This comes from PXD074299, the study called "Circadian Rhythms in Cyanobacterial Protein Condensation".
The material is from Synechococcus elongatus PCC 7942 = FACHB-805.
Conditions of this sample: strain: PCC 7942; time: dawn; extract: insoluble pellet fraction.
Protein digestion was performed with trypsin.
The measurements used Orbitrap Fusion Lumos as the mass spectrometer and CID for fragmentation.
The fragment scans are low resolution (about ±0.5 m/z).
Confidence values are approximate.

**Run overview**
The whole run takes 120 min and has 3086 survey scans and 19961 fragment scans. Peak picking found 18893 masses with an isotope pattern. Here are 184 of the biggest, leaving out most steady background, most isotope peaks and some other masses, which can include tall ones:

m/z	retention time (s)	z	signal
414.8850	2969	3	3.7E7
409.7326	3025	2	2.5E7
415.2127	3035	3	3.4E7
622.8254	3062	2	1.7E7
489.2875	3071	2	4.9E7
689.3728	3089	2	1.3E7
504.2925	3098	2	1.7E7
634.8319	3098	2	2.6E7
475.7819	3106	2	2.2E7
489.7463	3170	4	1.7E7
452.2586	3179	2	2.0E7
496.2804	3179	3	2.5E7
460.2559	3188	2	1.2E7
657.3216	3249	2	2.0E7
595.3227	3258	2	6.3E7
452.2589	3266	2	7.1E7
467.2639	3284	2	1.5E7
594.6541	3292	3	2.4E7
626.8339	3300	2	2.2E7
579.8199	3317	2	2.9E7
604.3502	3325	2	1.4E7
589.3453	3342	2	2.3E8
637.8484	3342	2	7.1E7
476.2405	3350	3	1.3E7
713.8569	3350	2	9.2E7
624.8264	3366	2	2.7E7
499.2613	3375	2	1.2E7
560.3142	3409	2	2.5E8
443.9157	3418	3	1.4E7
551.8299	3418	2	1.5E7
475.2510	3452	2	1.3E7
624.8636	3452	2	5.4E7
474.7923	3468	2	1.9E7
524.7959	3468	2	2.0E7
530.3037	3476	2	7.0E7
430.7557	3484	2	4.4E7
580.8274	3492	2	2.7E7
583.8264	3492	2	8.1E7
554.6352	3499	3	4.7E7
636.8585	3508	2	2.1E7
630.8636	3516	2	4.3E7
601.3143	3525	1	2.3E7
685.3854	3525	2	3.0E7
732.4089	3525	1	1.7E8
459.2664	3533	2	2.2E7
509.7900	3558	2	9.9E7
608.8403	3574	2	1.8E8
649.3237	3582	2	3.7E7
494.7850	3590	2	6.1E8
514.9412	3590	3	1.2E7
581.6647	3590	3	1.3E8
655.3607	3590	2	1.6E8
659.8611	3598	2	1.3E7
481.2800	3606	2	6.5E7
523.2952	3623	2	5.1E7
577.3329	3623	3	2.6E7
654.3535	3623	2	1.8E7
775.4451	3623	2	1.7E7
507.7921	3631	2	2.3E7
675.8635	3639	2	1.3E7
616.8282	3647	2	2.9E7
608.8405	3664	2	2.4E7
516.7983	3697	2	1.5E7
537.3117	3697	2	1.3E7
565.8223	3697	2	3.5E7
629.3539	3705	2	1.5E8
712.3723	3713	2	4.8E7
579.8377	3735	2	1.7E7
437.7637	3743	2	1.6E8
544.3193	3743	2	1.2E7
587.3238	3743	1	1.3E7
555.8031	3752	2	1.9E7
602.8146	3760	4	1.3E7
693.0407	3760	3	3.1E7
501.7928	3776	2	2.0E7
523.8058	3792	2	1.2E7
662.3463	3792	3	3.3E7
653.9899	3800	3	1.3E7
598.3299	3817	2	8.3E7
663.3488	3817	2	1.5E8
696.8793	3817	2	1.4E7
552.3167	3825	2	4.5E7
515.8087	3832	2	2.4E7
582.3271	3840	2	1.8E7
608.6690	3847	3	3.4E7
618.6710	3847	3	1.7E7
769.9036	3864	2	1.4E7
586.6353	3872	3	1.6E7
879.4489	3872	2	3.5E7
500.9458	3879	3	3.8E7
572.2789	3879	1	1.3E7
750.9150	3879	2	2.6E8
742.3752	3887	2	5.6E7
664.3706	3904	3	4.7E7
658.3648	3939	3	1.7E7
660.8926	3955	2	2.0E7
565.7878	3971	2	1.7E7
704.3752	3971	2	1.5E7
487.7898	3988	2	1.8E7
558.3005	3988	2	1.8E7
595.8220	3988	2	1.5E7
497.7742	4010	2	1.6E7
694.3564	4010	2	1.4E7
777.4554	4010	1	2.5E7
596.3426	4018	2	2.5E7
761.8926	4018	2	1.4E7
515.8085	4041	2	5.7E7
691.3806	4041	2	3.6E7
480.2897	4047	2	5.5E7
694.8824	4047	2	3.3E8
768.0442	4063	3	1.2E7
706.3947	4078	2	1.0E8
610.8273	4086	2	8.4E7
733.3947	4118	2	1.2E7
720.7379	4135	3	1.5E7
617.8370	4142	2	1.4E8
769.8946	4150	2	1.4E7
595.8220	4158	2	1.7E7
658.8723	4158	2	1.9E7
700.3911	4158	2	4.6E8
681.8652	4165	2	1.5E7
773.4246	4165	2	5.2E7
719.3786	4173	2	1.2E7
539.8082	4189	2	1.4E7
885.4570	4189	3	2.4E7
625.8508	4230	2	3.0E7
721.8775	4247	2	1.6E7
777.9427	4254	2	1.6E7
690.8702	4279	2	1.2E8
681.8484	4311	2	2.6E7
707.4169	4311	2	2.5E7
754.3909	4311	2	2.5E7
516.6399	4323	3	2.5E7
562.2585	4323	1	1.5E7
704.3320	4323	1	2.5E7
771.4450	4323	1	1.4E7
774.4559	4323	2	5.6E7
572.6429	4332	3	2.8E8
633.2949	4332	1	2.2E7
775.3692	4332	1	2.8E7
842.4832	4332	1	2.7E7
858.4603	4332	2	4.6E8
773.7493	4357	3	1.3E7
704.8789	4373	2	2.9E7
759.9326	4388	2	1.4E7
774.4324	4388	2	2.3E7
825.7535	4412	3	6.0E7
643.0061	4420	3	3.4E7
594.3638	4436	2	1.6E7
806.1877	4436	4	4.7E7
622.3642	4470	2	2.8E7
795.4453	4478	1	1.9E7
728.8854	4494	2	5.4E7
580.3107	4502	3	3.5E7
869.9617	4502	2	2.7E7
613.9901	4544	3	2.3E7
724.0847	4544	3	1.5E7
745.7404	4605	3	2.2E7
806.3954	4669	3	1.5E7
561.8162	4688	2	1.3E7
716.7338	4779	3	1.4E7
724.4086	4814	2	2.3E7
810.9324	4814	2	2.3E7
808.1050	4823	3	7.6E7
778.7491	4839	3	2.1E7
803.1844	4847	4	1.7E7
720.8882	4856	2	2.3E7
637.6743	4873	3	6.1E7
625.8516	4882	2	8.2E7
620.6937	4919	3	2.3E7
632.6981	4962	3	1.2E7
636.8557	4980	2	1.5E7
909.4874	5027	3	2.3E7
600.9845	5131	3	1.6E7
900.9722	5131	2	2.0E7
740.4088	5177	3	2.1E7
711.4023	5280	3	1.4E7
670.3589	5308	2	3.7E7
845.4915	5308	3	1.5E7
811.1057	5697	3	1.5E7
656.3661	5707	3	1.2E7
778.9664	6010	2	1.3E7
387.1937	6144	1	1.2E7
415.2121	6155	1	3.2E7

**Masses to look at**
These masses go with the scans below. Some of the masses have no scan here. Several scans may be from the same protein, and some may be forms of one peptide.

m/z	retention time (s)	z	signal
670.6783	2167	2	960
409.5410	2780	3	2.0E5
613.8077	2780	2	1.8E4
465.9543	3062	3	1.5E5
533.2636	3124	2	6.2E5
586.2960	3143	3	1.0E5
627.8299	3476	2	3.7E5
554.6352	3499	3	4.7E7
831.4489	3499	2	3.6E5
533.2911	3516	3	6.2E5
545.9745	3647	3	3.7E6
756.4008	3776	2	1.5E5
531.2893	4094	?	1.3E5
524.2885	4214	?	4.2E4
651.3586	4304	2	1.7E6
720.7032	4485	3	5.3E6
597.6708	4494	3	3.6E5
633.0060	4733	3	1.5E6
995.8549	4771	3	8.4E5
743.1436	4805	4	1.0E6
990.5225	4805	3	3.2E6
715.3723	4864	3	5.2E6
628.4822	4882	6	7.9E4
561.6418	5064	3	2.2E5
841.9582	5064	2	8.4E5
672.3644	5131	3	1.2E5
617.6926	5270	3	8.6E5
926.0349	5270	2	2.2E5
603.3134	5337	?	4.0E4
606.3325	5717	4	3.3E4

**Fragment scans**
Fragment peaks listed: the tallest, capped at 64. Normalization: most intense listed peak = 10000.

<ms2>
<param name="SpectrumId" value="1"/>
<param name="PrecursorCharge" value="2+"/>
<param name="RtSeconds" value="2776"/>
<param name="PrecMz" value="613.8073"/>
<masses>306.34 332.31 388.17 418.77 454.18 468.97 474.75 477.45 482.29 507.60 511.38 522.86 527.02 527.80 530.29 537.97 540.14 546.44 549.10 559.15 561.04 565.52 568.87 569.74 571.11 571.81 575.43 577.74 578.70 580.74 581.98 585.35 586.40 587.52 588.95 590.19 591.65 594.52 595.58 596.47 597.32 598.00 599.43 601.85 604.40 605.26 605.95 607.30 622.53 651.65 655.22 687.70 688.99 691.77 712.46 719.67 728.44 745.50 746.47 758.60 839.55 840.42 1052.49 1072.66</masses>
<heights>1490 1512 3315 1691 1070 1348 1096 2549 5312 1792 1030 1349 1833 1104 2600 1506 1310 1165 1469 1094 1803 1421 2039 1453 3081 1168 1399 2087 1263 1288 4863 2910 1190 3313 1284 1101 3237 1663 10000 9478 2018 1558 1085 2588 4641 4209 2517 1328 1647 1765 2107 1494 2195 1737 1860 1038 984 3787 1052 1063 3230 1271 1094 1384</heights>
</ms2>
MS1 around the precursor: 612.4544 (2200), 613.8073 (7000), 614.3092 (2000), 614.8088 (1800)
Candidate: (tmt)-HDQNDNVR (more likely than not, 80%)
Source protein: Armadillo:PBS lyase HEAT-like repeat (Synpcc7942_1752, Q31MD7), if the peptide is right
Labelled peaks: y3 388.17 | y6 745.50 | b2 482.29 | b5 839.55 | b7 1052.49 | y6-17 728.44 | precursor-18^2 604.40 | y6+i 746.47 | b5+i 840.42

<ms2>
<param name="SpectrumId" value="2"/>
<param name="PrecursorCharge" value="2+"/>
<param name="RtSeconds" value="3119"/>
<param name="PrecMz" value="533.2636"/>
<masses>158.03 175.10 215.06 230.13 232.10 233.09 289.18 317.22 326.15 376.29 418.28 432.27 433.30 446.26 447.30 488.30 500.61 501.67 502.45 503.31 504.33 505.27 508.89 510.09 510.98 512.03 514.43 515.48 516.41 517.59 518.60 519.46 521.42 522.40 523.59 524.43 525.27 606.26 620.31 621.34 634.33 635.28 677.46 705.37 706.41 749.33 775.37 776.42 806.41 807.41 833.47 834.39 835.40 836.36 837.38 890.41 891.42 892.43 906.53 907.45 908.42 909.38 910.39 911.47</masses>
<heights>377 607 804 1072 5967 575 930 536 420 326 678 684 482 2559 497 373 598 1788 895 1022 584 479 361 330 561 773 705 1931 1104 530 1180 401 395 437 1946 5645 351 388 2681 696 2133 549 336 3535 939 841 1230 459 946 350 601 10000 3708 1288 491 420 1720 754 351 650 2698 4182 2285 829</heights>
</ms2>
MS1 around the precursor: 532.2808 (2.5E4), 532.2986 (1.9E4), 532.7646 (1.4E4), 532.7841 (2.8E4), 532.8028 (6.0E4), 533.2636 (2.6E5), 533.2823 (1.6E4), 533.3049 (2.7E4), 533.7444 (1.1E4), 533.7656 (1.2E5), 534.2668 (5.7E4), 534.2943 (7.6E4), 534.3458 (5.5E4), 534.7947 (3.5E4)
Candidate: (tmt)-SEGMAEGR (almost certain, 99%)
Source protein: Ribosomal silencing factor RsfS (rsfS, Q31RX3)
Labelled peaks: y1 175.10 | y2 232.10 | y4 432.27 | y6 620.31 | y7 749.33 | b1 317.22 | b2 446.26 | b3 503.31 | b4 634.33 | b5 705.37 | b6 834.39 | b7 891.42 | y1-17 158.03 | y2-17 215.06 | a1 289.18 | a2 418.28 | a6 806.41 | precursor-18^2 524.43 | b2+i 447.30 | y6+i 621.34 | b4+i 635.28 | b5+i 706.41 | b6+i 835.40 | b7+i 892.43

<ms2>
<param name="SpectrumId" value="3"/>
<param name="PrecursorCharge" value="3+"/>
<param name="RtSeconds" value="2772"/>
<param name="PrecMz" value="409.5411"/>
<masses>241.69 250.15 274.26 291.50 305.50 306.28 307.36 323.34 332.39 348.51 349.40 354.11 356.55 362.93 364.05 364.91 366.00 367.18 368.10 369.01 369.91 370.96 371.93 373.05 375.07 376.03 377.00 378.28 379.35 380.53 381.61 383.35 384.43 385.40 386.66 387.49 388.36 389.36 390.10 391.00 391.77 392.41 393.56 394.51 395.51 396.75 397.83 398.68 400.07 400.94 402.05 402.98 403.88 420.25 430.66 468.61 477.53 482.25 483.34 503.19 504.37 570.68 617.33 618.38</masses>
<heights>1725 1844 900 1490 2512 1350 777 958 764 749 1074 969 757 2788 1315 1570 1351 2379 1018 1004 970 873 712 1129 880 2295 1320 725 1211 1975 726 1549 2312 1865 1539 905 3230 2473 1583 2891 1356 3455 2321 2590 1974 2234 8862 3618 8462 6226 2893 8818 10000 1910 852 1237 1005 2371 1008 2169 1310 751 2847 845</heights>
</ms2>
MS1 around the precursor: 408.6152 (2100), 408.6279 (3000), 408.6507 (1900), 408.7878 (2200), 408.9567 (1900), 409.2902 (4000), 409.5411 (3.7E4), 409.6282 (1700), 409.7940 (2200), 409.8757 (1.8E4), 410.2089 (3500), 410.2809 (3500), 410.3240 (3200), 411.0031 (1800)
Candidate: (tmt)-HDQNDNVR (almost certain, 99%)
Source protein: Armadillo:PBS lyase HEAT-like repeat (Synpcc7942_1752, Q31MD7)
Labelled peaks: y2 274.26 | y3 388.36 | y4 503.19 | y5 617.33 | y7^2 430.66 | b1 367.18 | b2 482.25 | b5^2 420.25 | precursor-18^3 403.88 | b2+i 483.34 | y5+i 618.38

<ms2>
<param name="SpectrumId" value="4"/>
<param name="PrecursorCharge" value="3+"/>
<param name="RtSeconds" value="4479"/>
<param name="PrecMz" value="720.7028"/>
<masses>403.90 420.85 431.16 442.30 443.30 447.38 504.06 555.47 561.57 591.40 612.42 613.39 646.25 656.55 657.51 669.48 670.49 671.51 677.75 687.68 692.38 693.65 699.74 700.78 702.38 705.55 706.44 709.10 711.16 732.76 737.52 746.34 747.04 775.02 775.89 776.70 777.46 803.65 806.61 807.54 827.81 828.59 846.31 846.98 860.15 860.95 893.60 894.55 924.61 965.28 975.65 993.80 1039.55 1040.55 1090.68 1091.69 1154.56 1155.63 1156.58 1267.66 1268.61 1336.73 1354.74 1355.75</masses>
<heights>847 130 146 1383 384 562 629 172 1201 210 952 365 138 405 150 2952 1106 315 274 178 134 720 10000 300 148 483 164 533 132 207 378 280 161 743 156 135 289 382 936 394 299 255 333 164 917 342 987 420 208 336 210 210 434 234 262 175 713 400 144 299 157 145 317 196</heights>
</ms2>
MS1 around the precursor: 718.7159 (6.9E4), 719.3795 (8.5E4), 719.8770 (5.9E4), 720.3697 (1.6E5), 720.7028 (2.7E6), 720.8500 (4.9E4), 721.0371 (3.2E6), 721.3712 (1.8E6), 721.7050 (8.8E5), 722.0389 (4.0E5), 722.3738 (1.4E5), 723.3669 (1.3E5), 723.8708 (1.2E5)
Candidate: (tmt)-TM(ox)IEGFDDISHGGLPIGR (almost certain, 99%)
Source protein: Circadian clock oscillator protein KaiC (kaiC, Q79PF4)
Labelled peaks: y4 442.30 | y6 612.42 | y7 669.48 | y8 806.61 | y8^2 403.90 | y9 893.60 | y9^2 447.38 | y10^2 504.06 | y11^2 561.57 | b3 591.40 | b5 777.46 | b6 924.61 | b7 1039.55 | b8 1154.56 | b9 1267.66 | b10 1354.74 | b11^2 746.34 | b12^2 775.02 | b13^2 803.65 | b14^2 860.15 | b16^2 965.28 | y4+i 443.30 | y6+i 613.39 | y7+i 670.49 | y8+i 807.54 | y9+i 894.55 | b7+i 1040.55 | b8+i 1155.63 | b9+i 1268.61 | b10+i 1355.75

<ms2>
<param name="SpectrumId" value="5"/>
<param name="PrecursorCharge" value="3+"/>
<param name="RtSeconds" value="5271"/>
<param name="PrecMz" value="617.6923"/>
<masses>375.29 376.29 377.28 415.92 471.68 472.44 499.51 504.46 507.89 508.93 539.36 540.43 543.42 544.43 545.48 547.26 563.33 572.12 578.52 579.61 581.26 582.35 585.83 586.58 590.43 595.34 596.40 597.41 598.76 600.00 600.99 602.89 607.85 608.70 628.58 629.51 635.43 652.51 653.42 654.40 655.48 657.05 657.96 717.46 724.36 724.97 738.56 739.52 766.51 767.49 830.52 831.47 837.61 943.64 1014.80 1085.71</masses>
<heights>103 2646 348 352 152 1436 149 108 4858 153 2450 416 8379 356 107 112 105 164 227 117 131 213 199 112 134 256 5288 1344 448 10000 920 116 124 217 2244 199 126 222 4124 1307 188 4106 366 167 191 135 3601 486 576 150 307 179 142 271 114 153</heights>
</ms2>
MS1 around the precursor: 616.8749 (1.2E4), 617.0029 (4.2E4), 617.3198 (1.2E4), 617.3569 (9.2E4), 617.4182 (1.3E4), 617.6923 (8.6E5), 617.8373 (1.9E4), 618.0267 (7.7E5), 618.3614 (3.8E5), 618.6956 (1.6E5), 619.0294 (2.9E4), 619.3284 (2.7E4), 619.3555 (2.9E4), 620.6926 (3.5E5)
Candidate: (tmt)-N(deam)SDAVLLAAIGGYK(tmt) (highly likely, 95%)
Source protein: 3-isopropylmalate dehydrogenase (leuB, Q31N34)
Labelled peaks: y1 376.29 | y2 539.36 | y3 596.40 | y4 653.42 | y5 766.51 | b6 830.52 | b7 943.64 | b7^2 472.44 | b8^2 507.89 | b9^2 543.42 | b10^2 600.00 | b11^2 628.58 | b12^2 657.05 | b13^2 738.56 | y1+i 377.28 | y2+i 540.43 | y3+i 597.41 | y4+i 654.40 | y5+i 767.49 | b6+i 831.47

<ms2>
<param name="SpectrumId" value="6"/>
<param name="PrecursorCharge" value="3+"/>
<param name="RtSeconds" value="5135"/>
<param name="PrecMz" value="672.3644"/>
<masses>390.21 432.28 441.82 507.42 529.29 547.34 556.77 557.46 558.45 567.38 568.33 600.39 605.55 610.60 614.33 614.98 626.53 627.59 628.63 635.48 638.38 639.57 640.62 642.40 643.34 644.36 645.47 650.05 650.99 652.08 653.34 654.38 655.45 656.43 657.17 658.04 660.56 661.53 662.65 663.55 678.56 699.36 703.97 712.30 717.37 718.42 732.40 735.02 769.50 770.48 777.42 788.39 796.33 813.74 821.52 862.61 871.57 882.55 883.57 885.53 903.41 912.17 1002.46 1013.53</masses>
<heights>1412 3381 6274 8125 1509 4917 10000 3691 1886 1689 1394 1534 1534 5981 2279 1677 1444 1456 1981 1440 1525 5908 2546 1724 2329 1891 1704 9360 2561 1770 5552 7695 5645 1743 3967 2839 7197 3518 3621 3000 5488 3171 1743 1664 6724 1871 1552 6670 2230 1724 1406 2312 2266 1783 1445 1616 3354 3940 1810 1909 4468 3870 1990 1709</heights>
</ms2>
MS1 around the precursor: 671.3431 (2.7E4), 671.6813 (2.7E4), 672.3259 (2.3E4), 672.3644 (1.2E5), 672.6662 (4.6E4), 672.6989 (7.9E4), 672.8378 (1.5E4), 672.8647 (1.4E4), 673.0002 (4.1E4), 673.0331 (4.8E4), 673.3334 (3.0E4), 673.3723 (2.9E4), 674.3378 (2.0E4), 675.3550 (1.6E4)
Candidate: (tmt)-SAGPLGGLMVDAGLDGTVR (almost certain, 99%)
Source protein: 33 kDa chaperonin (hslO, Q31QS8)
Labelled peaks: y4 432.28 | y5 547.34 | y7 717.37 | y8 788.39 | y9 903.41 | y10 1002.46 | y11^2 567.38 | b7 769.50 | b8 882.55 | b9 1013.53 | b9^2 507.42 | b10^2 556.77 | b11^2 614.33 | b12^2 650.05 | b13^2 678.56 | b14^2 735.02 | b17^2 871.57 | y5-18 529.29 | y6-18 642.40 | b11-18^2 605.55 | b17-18^2 862.61 | b18-18^2 912.17 | y6-17 or y13-18^2 643.34 | y7+i 718.42 | b8+i 883.57

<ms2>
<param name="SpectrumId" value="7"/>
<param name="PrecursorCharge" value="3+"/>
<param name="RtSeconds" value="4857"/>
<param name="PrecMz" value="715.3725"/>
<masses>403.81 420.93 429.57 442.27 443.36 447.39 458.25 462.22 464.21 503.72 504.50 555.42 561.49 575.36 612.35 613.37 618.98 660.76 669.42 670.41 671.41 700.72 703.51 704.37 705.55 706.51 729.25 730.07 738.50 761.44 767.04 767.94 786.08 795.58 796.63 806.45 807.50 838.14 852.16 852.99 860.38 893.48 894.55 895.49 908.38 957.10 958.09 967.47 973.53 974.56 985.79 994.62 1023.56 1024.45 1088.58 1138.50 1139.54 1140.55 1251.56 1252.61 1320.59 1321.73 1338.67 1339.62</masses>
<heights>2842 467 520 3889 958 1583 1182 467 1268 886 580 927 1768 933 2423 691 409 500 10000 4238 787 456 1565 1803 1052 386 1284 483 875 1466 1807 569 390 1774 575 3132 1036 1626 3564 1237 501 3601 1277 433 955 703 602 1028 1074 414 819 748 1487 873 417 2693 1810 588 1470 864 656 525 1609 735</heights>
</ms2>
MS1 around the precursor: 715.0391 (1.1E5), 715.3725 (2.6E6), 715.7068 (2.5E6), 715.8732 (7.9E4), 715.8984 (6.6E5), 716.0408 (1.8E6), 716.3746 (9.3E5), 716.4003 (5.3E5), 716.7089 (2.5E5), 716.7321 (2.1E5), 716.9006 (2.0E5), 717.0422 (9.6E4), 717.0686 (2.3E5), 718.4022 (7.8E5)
Relative to scan 4, the neutral mass is about 15.99 Da lighter. The peaks in common include scan 4's y6, y7, y8, y8^2, y9, y9^2, y10^2 and y11^2. Shifted by that mass: scan 4's b3 to 575.36, b5 to 761.44, b6 to 908.38, b7 to 1023.56, b8 to 1138.50.
Candidate: (tmt)-TMIEGFDDISHGGLPIGR (almost certain, 99%)
Source protein: Circadian clock oscillator protein KaiC (kaiC, Q79PF4)
Labelled peaks: y4 442.27 | y5 555.42 | y6 612.35 | y7 669.42 | y8 806.45 | y8^2 403.81 | y9 893.48 | y9^2 447.39 | y10^2 503.72 | y11^2 561.49 | y12^2 618.98 | b2 462.22 | b3 575.36 | b4 704.37 | b5 761.44 | b6 908.38 | b7 1023.56 | b8 1138.50 | b9 1251.56 | b10 1338.67 | b11^2 738.50 | b12^2 767.04 | b13^2 795.58 | b14^2 852.16 | b16^2 957.10 | b17^2 985.79 | b10-18 1320.59 | y4+i 443.36 | y6+i 613.37 | y7+i 670.41 | b4+i 705.55 | y8+i 807.50 | y9+i 894.55 | b7+i 1024.45 | b8+i 1139.54 | b9+i 1252.61 | b10-18+i 1321.73 | b10+i 1339.62

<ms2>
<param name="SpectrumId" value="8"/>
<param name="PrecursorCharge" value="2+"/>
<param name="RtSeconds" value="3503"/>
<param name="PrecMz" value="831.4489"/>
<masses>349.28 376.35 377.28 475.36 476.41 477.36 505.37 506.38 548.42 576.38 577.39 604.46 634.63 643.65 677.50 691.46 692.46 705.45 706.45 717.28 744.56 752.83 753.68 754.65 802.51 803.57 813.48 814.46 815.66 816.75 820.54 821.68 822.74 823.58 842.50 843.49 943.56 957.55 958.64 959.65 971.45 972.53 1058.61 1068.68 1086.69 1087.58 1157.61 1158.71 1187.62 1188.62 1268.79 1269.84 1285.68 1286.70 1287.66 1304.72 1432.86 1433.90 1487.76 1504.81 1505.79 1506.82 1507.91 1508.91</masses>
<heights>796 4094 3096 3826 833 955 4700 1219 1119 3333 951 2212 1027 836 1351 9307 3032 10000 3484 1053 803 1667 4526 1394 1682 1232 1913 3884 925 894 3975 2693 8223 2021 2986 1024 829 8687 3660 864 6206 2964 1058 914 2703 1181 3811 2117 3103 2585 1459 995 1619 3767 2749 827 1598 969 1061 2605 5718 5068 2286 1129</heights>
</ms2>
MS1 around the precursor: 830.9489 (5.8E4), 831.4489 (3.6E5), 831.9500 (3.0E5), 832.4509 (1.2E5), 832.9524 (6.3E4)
Candidate: (tmt)-FQAEHESEVK(tmt) (almost certain, 99%)
Source protein: Trigger factor (tig, Q935Z3)
Labelled peaks: y1 376.35 | y2 475.36 | y3 604.46 | y4 691.46 | y5 820.54 | y6 957.55 | y7 1086.69 | y8 1157.61 | y9 1285.68 | b2 505.37 | b3 576.38 | b4 705.45 | b5 842.50 | b6 971.45 | b7 1058.61 | b8 1187.62 | b9 1286.70 | y5-18 802.51 | a1 349.28 | a2 477.36 | a3 548.42 | a4 677.50 | a6 943.56 | precursor-18^2 822.74 | y2+i 476.41 | b2+i 506.38 | b3+i 577.39 | y4+i 692.46 | b4+i 706.45 | y5+i 821.68 | b5+i 843.49 | y6+i 958.64 | b6+i 972.53 | y7+i 1087.58 | y8+i 1158.71 | b8+i 1188.62 | b9+i 1287.66

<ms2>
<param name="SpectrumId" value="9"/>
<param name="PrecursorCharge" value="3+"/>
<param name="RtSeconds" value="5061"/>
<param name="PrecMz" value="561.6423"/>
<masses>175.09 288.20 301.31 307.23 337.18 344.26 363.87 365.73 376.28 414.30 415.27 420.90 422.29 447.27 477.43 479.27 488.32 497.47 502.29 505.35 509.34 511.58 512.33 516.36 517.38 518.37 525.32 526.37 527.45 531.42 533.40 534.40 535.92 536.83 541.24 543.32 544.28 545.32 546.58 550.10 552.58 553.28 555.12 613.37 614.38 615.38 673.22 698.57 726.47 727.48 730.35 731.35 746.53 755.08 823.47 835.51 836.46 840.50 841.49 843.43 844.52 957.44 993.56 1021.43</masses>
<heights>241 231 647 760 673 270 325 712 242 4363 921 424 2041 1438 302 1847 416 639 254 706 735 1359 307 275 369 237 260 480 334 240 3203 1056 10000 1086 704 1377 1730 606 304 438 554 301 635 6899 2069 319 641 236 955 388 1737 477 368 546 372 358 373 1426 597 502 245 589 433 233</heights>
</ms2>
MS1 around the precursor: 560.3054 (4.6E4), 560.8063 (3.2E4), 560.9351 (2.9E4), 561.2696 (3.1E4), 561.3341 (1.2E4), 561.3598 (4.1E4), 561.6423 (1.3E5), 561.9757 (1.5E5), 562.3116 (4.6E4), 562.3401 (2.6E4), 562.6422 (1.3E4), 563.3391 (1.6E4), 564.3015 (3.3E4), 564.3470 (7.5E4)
Candidate: (tmt)-DC(cam)PAGLNLPDLLR (almost certain, 99%)
Source protein: Thiamine biosynthesis protein ThiS (Synpcc7942_1058, Q31PD1)
Labelled peaks: y1 175.09 | y2 288.20 | y4 516.36 | y5 613.37 | y5^2 307.23 | y6 726.47 | y6^2 363.87 | y7 840.50 | y7^2 420.90 | b5 730.35 | b6 843.43 | b6^2 422.29 | b7 957.44 | b7^2 479.27 | b8^2 535.92 | y5+i 614.38 | y6+i 727.48 | b5+i 731.35 | y7+i 841.49 | b6+i 844.52

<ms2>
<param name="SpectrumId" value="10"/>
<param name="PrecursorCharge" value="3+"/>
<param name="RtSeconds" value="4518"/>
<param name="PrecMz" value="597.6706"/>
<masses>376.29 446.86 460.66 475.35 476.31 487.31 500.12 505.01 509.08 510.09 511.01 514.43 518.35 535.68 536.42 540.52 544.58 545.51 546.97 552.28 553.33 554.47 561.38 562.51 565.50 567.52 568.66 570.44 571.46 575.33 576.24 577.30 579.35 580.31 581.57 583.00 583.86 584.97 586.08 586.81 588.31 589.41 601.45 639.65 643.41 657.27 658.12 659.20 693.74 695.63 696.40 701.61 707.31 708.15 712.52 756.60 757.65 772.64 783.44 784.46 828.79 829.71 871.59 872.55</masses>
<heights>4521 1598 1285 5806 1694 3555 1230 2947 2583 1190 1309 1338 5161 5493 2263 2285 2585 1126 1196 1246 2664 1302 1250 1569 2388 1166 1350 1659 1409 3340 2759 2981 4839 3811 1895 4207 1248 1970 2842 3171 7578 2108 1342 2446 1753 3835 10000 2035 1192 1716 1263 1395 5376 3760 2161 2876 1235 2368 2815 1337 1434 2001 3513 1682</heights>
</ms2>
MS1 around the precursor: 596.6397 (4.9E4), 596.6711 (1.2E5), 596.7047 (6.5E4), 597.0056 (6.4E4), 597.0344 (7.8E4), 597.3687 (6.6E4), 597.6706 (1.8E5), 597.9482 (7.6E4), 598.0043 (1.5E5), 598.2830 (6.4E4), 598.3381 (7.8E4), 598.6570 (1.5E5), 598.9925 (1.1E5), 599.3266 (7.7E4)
Candidate: (tmt)-EQPQAHDLELLLR (almost certain, 99%)
Source protein: DNA 3'-5' helicase (Synpcc7942_1157, Q31P32)
Labelled peaks: y4 514.43 | y5 643.41 | y6 756.60 | y7 871.59 | y8^2 505.01 | y9^2 540.52 | b2 487.31 | b4 712.52 | b5 783.44 | b7^2 518.35 | b9^2 639.65 | y6+i 757.65 | b5+i 784.46 | y7+i 872.55

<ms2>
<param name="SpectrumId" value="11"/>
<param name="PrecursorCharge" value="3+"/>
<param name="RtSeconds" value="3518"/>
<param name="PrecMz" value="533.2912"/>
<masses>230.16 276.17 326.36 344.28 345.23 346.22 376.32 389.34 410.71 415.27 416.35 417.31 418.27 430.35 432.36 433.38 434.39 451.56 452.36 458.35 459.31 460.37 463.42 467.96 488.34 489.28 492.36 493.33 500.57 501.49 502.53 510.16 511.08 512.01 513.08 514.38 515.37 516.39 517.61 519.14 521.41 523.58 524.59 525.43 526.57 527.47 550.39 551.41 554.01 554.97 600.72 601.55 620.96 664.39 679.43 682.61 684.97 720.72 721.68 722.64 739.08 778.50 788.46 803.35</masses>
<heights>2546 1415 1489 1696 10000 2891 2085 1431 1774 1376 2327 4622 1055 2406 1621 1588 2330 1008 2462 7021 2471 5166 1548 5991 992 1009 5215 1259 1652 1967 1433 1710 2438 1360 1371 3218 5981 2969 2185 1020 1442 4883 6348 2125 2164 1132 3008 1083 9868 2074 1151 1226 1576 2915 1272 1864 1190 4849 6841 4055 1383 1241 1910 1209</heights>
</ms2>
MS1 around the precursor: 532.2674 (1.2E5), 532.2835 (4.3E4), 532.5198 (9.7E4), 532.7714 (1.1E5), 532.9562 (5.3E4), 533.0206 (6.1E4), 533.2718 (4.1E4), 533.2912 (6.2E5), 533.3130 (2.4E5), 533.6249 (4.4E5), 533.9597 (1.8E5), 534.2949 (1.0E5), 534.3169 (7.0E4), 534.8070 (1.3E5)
Candidate: (tmt)-FDGDRVESSK(tmt) (almost certain, 99%)
Source protein: ANL02 (Synpcc7942_B2656, Q8KUX3)
Labelled peaks: y1 376.32 | y2 463.42 | y3 550.39 | y4 679.43 | y5 778.50 | y6^2 467.96 | y8^2 554.01 | b2 492.36 | b4 664.39 | b5^2 410.71 | b6^2 460.37 | a3 521.41 | b2+i 493.33 | y3+i 551.41

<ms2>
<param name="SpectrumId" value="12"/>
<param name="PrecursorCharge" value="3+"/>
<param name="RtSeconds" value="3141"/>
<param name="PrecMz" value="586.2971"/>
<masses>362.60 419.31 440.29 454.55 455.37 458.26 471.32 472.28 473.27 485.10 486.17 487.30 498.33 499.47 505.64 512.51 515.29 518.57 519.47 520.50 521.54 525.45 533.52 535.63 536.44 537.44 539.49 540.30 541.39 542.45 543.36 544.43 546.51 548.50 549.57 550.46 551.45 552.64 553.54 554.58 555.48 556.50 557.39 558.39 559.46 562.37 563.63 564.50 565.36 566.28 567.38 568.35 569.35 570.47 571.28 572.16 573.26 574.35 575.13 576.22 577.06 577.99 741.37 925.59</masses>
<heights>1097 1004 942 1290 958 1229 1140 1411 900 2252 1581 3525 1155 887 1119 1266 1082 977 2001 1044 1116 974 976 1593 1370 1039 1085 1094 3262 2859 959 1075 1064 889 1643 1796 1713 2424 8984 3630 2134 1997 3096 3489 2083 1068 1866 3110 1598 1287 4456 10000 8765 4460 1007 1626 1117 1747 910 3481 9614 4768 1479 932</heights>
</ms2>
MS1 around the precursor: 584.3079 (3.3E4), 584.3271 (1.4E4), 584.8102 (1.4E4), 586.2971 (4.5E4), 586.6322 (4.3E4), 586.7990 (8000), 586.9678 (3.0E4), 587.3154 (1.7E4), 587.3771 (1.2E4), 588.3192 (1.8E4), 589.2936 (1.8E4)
Candidate: (tmt)-TAGHQLAEANSGDTR (highly likely, 90%)
Source protein: GTP 3',8-cyclase (moaA, Q56211)
Labelled peaks: b6^2 419.31 | b8^2 519.47 | b13^2 741.37

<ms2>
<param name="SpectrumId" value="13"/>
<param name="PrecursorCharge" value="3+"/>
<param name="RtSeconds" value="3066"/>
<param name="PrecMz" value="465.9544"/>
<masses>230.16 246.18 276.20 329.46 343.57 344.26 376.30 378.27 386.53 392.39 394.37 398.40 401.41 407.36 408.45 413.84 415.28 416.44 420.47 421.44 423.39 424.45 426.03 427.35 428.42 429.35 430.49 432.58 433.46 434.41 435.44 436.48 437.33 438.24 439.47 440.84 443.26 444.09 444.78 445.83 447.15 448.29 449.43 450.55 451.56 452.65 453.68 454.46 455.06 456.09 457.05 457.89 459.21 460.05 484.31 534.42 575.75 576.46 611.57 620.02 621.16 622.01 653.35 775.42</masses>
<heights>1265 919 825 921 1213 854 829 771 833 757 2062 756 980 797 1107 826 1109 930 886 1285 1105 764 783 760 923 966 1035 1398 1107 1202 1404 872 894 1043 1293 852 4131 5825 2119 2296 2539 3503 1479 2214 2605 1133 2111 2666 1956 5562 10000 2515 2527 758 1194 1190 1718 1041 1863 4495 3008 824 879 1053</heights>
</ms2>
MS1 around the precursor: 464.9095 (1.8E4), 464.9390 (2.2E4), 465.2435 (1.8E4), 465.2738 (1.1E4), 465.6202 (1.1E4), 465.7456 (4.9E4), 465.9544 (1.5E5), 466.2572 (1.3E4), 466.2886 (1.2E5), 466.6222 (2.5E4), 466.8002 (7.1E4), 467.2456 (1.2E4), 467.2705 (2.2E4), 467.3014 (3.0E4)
Candidate: (tmt)-VK(tmt)PETHAR (highly likely, 95%)
Source protein: thioredoxin-dependent peroxiredoxin (Synpcc7942_1806, Q31M83)
Labelled peaks: y2 246.18 | y4 484.31 | y7^2 534.42 | b3^2 392.39 | b4^2 457.05 | b6^2 575.75 | b7^2 611.57

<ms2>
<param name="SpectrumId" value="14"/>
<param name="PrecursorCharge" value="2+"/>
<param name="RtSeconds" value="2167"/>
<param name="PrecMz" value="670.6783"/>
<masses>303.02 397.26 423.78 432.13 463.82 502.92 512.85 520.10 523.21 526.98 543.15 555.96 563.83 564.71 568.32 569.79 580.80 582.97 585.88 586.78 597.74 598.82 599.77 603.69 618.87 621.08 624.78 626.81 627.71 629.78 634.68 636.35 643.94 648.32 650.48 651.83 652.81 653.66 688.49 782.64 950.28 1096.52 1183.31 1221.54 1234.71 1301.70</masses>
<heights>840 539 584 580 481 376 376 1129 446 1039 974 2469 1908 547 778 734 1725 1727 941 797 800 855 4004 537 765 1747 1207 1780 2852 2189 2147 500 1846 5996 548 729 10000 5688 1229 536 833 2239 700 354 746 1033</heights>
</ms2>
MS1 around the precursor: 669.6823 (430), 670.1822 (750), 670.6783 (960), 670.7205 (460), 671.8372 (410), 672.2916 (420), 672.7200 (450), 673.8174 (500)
Candidate: no peptide assigned

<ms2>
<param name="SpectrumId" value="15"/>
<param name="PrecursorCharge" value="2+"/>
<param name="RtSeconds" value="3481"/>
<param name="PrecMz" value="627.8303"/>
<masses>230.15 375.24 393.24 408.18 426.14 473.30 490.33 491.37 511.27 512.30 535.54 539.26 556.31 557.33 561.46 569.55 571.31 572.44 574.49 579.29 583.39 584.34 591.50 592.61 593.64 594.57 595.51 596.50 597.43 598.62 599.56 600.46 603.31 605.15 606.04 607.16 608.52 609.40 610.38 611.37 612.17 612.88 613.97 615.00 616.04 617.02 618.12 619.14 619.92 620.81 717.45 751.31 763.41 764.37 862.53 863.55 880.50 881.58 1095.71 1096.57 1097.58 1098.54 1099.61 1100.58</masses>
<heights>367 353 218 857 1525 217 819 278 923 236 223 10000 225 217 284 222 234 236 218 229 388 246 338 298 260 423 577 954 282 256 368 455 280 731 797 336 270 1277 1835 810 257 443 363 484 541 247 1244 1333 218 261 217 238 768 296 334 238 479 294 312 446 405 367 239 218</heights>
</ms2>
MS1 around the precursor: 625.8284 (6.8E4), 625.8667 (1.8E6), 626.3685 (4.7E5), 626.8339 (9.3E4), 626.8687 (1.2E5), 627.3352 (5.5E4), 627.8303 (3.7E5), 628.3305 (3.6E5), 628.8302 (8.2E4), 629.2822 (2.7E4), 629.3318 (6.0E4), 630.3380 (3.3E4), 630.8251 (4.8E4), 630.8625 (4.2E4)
Candidate: (tmt)-YTEQELSR (highly likely, 90%)
Source protein: Diguanylate cyclase with PAS/PAC sensor (Synpcc7942_0490, Q31QZ7)
Labelled peaks: y3 375.24 | b1 393.24 | b4 751.31 | b5 880.50 | precursor-18^2 619.14 | b5+i 881.58

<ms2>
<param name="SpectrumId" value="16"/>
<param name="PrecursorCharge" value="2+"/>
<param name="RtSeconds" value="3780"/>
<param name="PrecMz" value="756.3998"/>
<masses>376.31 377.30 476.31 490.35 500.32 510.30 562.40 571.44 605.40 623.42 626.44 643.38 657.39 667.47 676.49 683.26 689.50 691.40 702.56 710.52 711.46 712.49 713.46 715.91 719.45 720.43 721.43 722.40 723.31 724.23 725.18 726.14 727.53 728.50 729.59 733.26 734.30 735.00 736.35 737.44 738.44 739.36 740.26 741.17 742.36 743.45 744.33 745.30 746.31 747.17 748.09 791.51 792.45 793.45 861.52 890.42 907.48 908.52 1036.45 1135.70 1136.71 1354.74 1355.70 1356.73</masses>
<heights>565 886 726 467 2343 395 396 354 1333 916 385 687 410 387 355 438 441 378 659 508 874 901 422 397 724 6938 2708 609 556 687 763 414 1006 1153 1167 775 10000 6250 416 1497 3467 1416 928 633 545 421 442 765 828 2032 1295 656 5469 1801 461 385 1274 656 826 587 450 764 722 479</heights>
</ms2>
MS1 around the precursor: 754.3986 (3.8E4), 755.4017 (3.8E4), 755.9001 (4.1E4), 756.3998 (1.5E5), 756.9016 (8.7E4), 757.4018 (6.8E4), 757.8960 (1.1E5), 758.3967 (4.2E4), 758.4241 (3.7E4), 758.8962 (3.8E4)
Candidate: (tmt)-FVEN(deam)AC(cam)ANK(tmt) (almost certain, 98%)
Source protein: Circadian clock oscillator protein KaiC (kaiC, Q79PF4)
Labelled peaks: y1 376.31 | y2 490.35 | y4 721.43 | y5 792.45 | y6 907.48 | y7 1036.45 | y8 1135.70 | b1 377.30 | b2 476.31 | b3 605.40 | b4 720.43 | b5 791.51 | y6-17 890.42 | y4+i 722.40 | y5+i 793.45 | y6+i 908.52

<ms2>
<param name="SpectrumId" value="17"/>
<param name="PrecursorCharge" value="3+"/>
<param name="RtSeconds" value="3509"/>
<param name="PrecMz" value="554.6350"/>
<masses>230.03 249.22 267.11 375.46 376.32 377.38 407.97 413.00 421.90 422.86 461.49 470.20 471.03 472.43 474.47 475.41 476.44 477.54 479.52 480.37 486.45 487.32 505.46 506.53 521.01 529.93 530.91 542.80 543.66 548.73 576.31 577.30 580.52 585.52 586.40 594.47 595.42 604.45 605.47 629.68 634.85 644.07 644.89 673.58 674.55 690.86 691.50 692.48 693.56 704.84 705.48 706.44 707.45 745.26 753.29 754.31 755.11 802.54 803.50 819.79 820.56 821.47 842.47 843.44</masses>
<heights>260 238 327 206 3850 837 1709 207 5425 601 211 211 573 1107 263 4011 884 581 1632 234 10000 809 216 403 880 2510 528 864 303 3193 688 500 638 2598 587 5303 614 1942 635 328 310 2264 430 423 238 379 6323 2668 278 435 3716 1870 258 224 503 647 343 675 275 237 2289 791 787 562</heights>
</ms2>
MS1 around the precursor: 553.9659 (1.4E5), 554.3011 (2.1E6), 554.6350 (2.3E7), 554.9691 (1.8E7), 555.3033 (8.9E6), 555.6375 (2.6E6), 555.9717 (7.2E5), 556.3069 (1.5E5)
The same neutral mass as scan 8, in a different charge state and at about the same time. Shared peaks include that scan's b3, b4, b5, y1, y2, y3, y4 and y5.
Candidate: (tmt)-FQAEHESEVK(tmt) (almost certain, 99%)
Source protein: Trigger factor (tig, Q935Z3)
Labelled peaks: y1 376.32 | y2 475.41 | y3 604.45 | y4 691.50 | y5 820.56 | y6^2 479.52 | b2 505.46 | b3 576.31 | b4 705.48 | b5 842.47 | b5^2 421.90 | b6^2 486.45 | b7^2 529.93 | b8^2 594.47 | b9^2 644.07 | b7-18^2 521.01 | b8-18^2 585.52 | precursor-18^3 548.73 | y2+i 476.44 | y3+i 605.47 | y4+i 692.48 | b4+i 706.44 | y5+i 821.47

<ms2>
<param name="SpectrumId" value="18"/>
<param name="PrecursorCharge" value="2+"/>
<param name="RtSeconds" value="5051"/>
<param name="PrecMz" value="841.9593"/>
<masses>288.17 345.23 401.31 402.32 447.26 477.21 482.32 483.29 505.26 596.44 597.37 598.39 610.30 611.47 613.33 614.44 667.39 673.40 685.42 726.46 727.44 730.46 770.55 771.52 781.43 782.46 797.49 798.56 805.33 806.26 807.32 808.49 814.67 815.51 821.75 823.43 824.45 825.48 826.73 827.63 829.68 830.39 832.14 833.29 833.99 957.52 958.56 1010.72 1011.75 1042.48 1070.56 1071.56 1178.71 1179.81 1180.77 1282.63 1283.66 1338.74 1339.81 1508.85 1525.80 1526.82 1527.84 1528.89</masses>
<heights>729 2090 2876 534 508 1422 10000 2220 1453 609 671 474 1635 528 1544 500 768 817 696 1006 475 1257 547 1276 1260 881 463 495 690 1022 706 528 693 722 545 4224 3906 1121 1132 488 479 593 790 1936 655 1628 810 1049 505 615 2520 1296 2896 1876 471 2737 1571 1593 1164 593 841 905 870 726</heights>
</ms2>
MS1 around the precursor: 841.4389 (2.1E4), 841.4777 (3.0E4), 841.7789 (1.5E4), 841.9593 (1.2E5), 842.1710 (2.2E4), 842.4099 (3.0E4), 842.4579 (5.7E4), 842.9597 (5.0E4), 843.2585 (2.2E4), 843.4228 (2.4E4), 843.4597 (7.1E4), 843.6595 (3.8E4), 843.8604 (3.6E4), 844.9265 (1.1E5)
The same neutral mass as scan 9, in a different charge state and at about the same time. Recurring here: that scan's b5, b7, y2, y5 and y6.
Candidate: (tmt)-DC(cam)PAGLNLPDLLR (almost certain, 99%)
Source protein: Thiamine biosynthesis protein ThiS (Synpcc7942_1058, Q31PD1)
Labelled peaks: y2 288.17 | y3 401.31 | y5 613.33 | y6 726.46 | y9 1010.72 | y11 1178.71 | y12 1338.74 | b1 345.23 | b2 505.26 | b4 673.40 | b5 730.46 | b7 957.52 | b8 1070.56 | b10 1282.63 | b12 1508.85 | y5-17 596.44 | y7-17 823.43 | a2 477.21 | a6 815.51 | precursor-18^2 833.29 | y3+i 402.32 | y5+i 614.44 | y6+i 727.44 | b7+i 958.56 | y9+i 1011.75 | b8+i 1071.56 | y11+i 1179.81 | b10+i 1283.66 | y12+i 1339.81

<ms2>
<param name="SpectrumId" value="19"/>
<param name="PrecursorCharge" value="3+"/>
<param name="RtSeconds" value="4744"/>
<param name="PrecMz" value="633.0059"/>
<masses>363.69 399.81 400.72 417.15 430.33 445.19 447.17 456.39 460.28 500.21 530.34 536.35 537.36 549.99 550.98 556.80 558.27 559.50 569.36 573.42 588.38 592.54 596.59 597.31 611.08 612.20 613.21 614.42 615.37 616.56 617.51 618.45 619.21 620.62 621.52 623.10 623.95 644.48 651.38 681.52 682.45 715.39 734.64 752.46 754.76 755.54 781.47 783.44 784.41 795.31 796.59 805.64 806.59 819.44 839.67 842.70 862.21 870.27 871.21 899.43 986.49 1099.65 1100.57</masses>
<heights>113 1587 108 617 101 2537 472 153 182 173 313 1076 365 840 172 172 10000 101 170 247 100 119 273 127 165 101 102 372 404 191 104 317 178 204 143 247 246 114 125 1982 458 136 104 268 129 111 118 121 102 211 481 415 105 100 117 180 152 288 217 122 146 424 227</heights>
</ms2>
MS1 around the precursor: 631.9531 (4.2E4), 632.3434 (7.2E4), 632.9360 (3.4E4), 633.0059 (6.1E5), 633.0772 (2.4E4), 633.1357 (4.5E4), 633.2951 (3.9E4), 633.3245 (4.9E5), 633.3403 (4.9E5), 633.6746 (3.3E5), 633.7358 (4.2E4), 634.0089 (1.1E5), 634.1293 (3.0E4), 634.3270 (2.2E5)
Candidate: (tmt)-AERPDLSFTDFTLR (almost certain, 99%)
Source protein: LPS export ABC transporter periplasmic protein LptC (Synpcc7942_1144, Q31P45)
Labelled peaks: y4 536.35 | y6 752.46 | y9 1099.65 | y9^2 549.99 | b5^2 399.81 | b8^2 573.42 | b10^2 681.52 | b12^2 805.64 | b12-18^2 796.59 | a3 558.27 | y4+i 537.36 | y9+i 1100.57

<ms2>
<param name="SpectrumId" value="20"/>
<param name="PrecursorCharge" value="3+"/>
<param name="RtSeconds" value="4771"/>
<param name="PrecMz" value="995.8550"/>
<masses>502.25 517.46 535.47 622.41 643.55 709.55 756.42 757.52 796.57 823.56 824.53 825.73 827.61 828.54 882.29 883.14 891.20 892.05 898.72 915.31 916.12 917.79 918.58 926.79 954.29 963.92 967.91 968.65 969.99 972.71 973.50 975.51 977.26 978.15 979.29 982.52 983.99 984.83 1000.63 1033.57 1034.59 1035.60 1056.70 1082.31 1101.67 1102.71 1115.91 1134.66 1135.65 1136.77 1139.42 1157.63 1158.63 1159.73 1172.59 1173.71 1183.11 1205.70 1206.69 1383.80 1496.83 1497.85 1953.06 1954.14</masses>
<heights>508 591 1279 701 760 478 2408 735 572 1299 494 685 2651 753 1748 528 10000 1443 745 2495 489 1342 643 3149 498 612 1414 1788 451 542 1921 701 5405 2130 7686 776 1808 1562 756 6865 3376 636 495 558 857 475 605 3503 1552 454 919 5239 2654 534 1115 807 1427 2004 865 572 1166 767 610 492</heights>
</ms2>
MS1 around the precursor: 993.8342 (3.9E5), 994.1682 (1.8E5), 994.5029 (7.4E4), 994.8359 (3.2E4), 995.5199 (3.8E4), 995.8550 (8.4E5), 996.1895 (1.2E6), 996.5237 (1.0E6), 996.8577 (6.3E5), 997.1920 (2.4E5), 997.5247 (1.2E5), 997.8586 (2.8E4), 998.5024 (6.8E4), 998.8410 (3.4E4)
Candidate: (tmt)-AQDVIANGGTPEIGNLATPINSSP(ox)FTR (less likely, 20%) or (tmt)-AQDVIANGGTPEIGNLATP(ox)INSSPFTR (less likely, 10%)
These differ only in where the modification sits.
Source protein: Photosystem I reaction center subunit XI (psaL, P95822), if the peptide is right
Labelled peaks under the best match: y17^2 915.31 | y22^2 1115.91 | y23^2 1172.59 | b4 643.55 | b5 756.42 | b6 827.61 | b18-18^2 967.91 | b5+i 757.52 | b6+i 828.54

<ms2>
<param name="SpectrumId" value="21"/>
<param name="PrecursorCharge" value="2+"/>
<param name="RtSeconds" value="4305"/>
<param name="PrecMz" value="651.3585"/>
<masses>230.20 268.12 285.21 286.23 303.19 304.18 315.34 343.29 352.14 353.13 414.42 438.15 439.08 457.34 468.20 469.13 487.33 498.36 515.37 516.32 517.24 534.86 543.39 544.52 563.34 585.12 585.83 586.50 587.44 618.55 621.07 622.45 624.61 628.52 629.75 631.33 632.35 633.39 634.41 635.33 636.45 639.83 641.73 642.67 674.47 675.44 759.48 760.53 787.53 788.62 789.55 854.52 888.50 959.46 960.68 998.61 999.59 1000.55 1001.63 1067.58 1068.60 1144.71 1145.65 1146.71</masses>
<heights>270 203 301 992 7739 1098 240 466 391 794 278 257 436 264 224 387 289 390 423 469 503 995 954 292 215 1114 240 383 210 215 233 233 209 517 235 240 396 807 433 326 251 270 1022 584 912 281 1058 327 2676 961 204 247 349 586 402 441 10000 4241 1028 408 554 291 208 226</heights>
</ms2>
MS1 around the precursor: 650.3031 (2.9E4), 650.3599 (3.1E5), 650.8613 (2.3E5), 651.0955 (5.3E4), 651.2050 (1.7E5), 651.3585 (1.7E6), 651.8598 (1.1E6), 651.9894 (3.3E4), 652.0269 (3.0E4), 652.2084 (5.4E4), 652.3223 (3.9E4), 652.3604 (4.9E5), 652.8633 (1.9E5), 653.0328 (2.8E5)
Candidate: (tmt)-LAEMLPDQR (almost certain, 99%)
Source protein: Aldehyde decarbonylase (Synpcc7942_1593, Q54764)
Labelled peaks: y2 303.19 | y5 628.52 | y6 759.48 | y7 888.50 | y8 959.46 | b1 343.29 | b2 414.42 | b3 543.39 | b4 674.47 | b5 787.53 | b7 999.59 | y2-18 285.21 | y2-17 286.23 | y4-17 498.36 | a1 315.34 | b3+i 544.52 | b4+i 675.44 | y6+i 760.53 | b5+i 788.62 | b7+i 1000.55

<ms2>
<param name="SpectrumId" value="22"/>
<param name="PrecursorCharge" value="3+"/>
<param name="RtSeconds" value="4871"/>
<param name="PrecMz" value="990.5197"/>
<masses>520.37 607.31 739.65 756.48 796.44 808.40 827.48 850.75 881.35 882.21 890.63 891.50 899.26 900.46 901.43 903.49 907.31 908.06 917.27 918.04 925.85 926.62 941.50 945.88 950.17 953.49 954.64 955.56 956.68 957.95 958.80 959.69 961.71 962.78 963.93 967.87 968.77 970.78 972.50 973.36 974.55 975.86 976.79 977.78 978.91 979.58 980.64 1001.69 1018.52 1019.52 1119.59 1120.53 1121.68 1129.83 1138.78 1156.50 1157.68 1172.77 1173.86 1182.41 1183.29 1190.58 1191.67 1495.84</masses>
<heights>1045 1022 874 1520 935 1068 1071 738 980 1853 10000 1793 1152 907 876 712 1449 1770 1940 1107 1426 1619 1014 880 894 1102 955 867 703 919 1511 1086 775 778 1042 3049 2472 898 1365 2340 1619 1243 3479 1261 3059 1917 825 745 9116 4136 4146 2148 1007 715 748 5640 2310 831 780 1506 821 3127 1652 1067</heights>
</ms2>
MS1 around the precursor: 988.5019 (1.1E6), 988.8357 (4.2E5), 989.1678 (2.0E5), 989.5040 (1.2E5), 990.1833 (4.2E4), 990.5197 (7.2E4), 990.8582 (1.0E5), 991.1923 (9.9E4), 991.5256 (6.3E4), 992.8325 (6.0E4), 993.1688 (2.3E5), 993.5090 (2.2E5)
Candidate: (tmt)-AQDVIANGGTPEIGNLATPINSSPFTR (highly likely, 90%)
Source protein: Photosystem I reaction center subunit XI (psaL, P95822)
Labelled peaks: y4 520.37 | y5 607.31 | y7 808.40 | y9 1018.52 | y10 1119.59 | y11 1190.58 | y18^2 957.95 | b5 756.48 | b6 827.48 | b7 941.50 | b10 1156.50 | b13 1495.84 | b16^2 890.63 | b18^2 976.79 | b21^2 1138.78 | b22^2 1182.41 | y8-18 903.49 | b21-18^2 1129.83 | y9+i 1019.52 | y10+i 1120.53 | b10+i 1157.68 | y11+i 1191.67

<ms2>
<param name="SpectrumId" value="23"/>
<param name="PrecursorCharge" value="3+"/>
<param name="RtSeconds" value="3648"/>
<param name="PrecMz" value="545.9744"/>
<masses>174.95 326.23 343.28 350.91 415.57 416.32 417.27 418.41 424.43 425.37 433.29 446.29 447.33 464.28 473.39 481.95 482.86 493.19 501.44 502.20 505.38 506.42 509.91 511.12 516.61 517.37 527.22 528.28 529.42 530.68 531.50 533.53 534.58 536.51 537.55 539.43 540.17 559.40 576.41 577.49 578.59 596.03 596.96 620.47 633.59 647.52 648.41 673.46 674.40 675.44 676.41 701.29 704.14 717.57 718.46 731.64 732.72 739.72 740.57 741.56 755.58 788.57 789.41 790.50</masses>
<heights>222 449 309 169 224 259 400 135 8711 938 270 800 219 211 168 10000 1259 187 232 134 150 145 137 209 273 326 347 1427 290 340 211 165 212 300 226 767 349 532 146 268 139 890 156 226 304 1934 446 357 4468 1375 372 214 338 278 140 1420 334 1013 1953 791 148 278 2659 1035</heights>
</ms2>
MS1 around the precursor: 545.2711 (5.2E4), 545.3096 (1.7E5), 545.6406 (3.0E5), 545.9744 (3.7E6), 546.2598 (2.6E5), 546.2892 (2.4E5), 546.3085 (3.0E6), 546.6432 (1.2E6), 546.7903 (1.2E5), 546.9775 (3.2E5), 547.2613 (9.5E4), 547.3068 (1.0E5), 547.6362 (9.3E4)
Candidate: (tmt)-SEIN(deam)DFK(tmt)PAR (almost certain, 99%)
Source protein: Circadian clock oscillator protein KaiC (kaiC, Q79PF4)
Labelled peaks: y3 343.28 | y5^2 424.43 | y6^2 481.95 | y7^2 539.43 | y8^2 596.03 | b2 446.29 | b3 559.40 | b4 674.40 | b5 789.41 | b7^2 647.52 | b9^2 731.64 | y3-17 326.23 | b2+i 447.33 | b4+i 675.44 | b5+i 790.50

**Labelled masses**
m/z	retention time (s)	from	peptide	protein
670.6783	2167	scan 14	no label	-
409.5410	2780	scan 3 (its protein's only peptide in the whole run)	(tmt)-HDQNDNVR	Armadillo:PBS lyase HEAT-like repeat (Q31MD7) (rests on one peptide)
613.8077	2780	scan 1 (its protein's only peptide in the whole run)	(tmt)-HDQNDNVR (uncertain)	Armadillo:PBS lyase HEAT-like repeat (Q31MD7), if the peptide is right (rests on one peptide)
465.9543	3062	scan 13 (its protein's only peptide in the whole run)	(tmt)-VK(tmt)PETHAR	thioredoxin-dependent peroxiredoxin (Q31M83) (rests on one peptide)
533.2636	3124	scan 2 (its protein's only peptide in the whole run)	(tmt)-SEGMAEGR	rsfS (rests on one peptide)
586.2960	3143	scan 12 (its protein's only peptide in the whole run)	(tmt)-TAGHQLAEANSGDTR	moaA (rests on one peptide)
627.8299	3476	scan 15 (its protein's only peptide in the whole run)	(tmt)-YTEQELSR	Diguanylate cyclase with PAS/PAC sensor (Q31QZ7) (rests on one peptide)
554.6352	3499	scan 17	(tmt)-FQAEHESEVK(tmt)	tig
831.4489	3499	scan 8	(tmt)-FQAEHESEVK(tmt)	tig
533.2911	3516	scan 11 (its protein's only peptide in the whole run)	(tmt)-FDGDRVESSK(tmt)	ANL02 (Q8KUX3) (rests on one peptide)
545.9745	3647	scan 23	(tmt)-SEIN(deam)DFK(tmt)PAR	kaiC
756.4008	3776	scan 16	(tmt)-FVEN(deam)AC(cam)ANK(tmt)	kaiC
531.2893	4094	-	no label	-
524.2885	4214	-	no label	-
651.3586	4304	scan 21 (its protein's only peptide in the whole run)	(tmt)-LAEMLPDQR	Synpcc7942_1593 (rests on one peptide)
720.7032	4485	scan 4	(tmt)-TM(ox)IEGFDDISHGGLPIGR	kaiC
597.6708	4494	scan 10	(tmt)-EQPQAHDLELLLR	DNA 3'-5' helicase (Q31P32)
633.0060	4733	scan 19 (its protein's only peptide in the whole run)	(tmt)-AERPDLSFTDFTLR	LPS export ABC transporter periplasmic protein LptC (Q31P45) (rests on one peptide)
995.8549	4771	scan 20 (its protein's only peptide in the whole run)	(tmt)-AQDVIANGGTPEIGNLATPINSSP(ox)FTR (only a guess)	psaL, if the peptide is right (rests on one peptide)
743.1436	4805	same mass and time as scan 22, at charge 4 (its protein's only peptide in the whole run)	(tmt)-AQDVIANGGTPEIGNLATPINSSPFTR	psaL (rests on one peptide)
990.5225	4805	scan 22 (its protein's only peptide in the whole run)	(tmt)-AQDVIANGGTPEIGNLATPINSSPFTR	psaL (rests on one peptide)
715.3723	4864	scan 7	(tmt)-TMIEGFDDISHGGLPIGR	kaiC
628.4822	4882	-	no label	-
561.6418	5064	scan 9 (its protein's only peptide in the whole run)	(tmt)-DC(cam)PAGLNLPDLLR	Thiamine biosynthesis protein ThiS (Q31PD1) (rests on one peptide)
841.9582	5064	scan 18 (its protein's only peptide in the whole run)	(tmt)-DC(cam)PAGLNLPDLLR	Thiamine biosynthesis protein ThiS (Q31PD1) (rests on one peptide)
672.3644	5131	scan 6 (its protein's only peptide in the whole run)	(tmt)-SAGPLGGLMVDAGLDGTVR	hslO (rests on one peptide)
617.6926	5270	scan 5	(tmt)-N(deam)SDAVLLAAIGGYK(tmt)	leuB
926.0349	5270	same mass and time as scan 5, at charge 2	(tmt)-N(deam)SDAVLLAAIGGYK(tmt)	leuB
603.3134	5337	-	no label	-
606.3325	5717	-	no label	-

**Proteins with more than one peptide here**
- Scans 4, 7, 16 and 23: 3 peptides of Circadian clock oscillator protein KaiC (kaiC, Q79PF4). These scans cover residues 23-40, 301-309 and 365-374 of its 519 residues.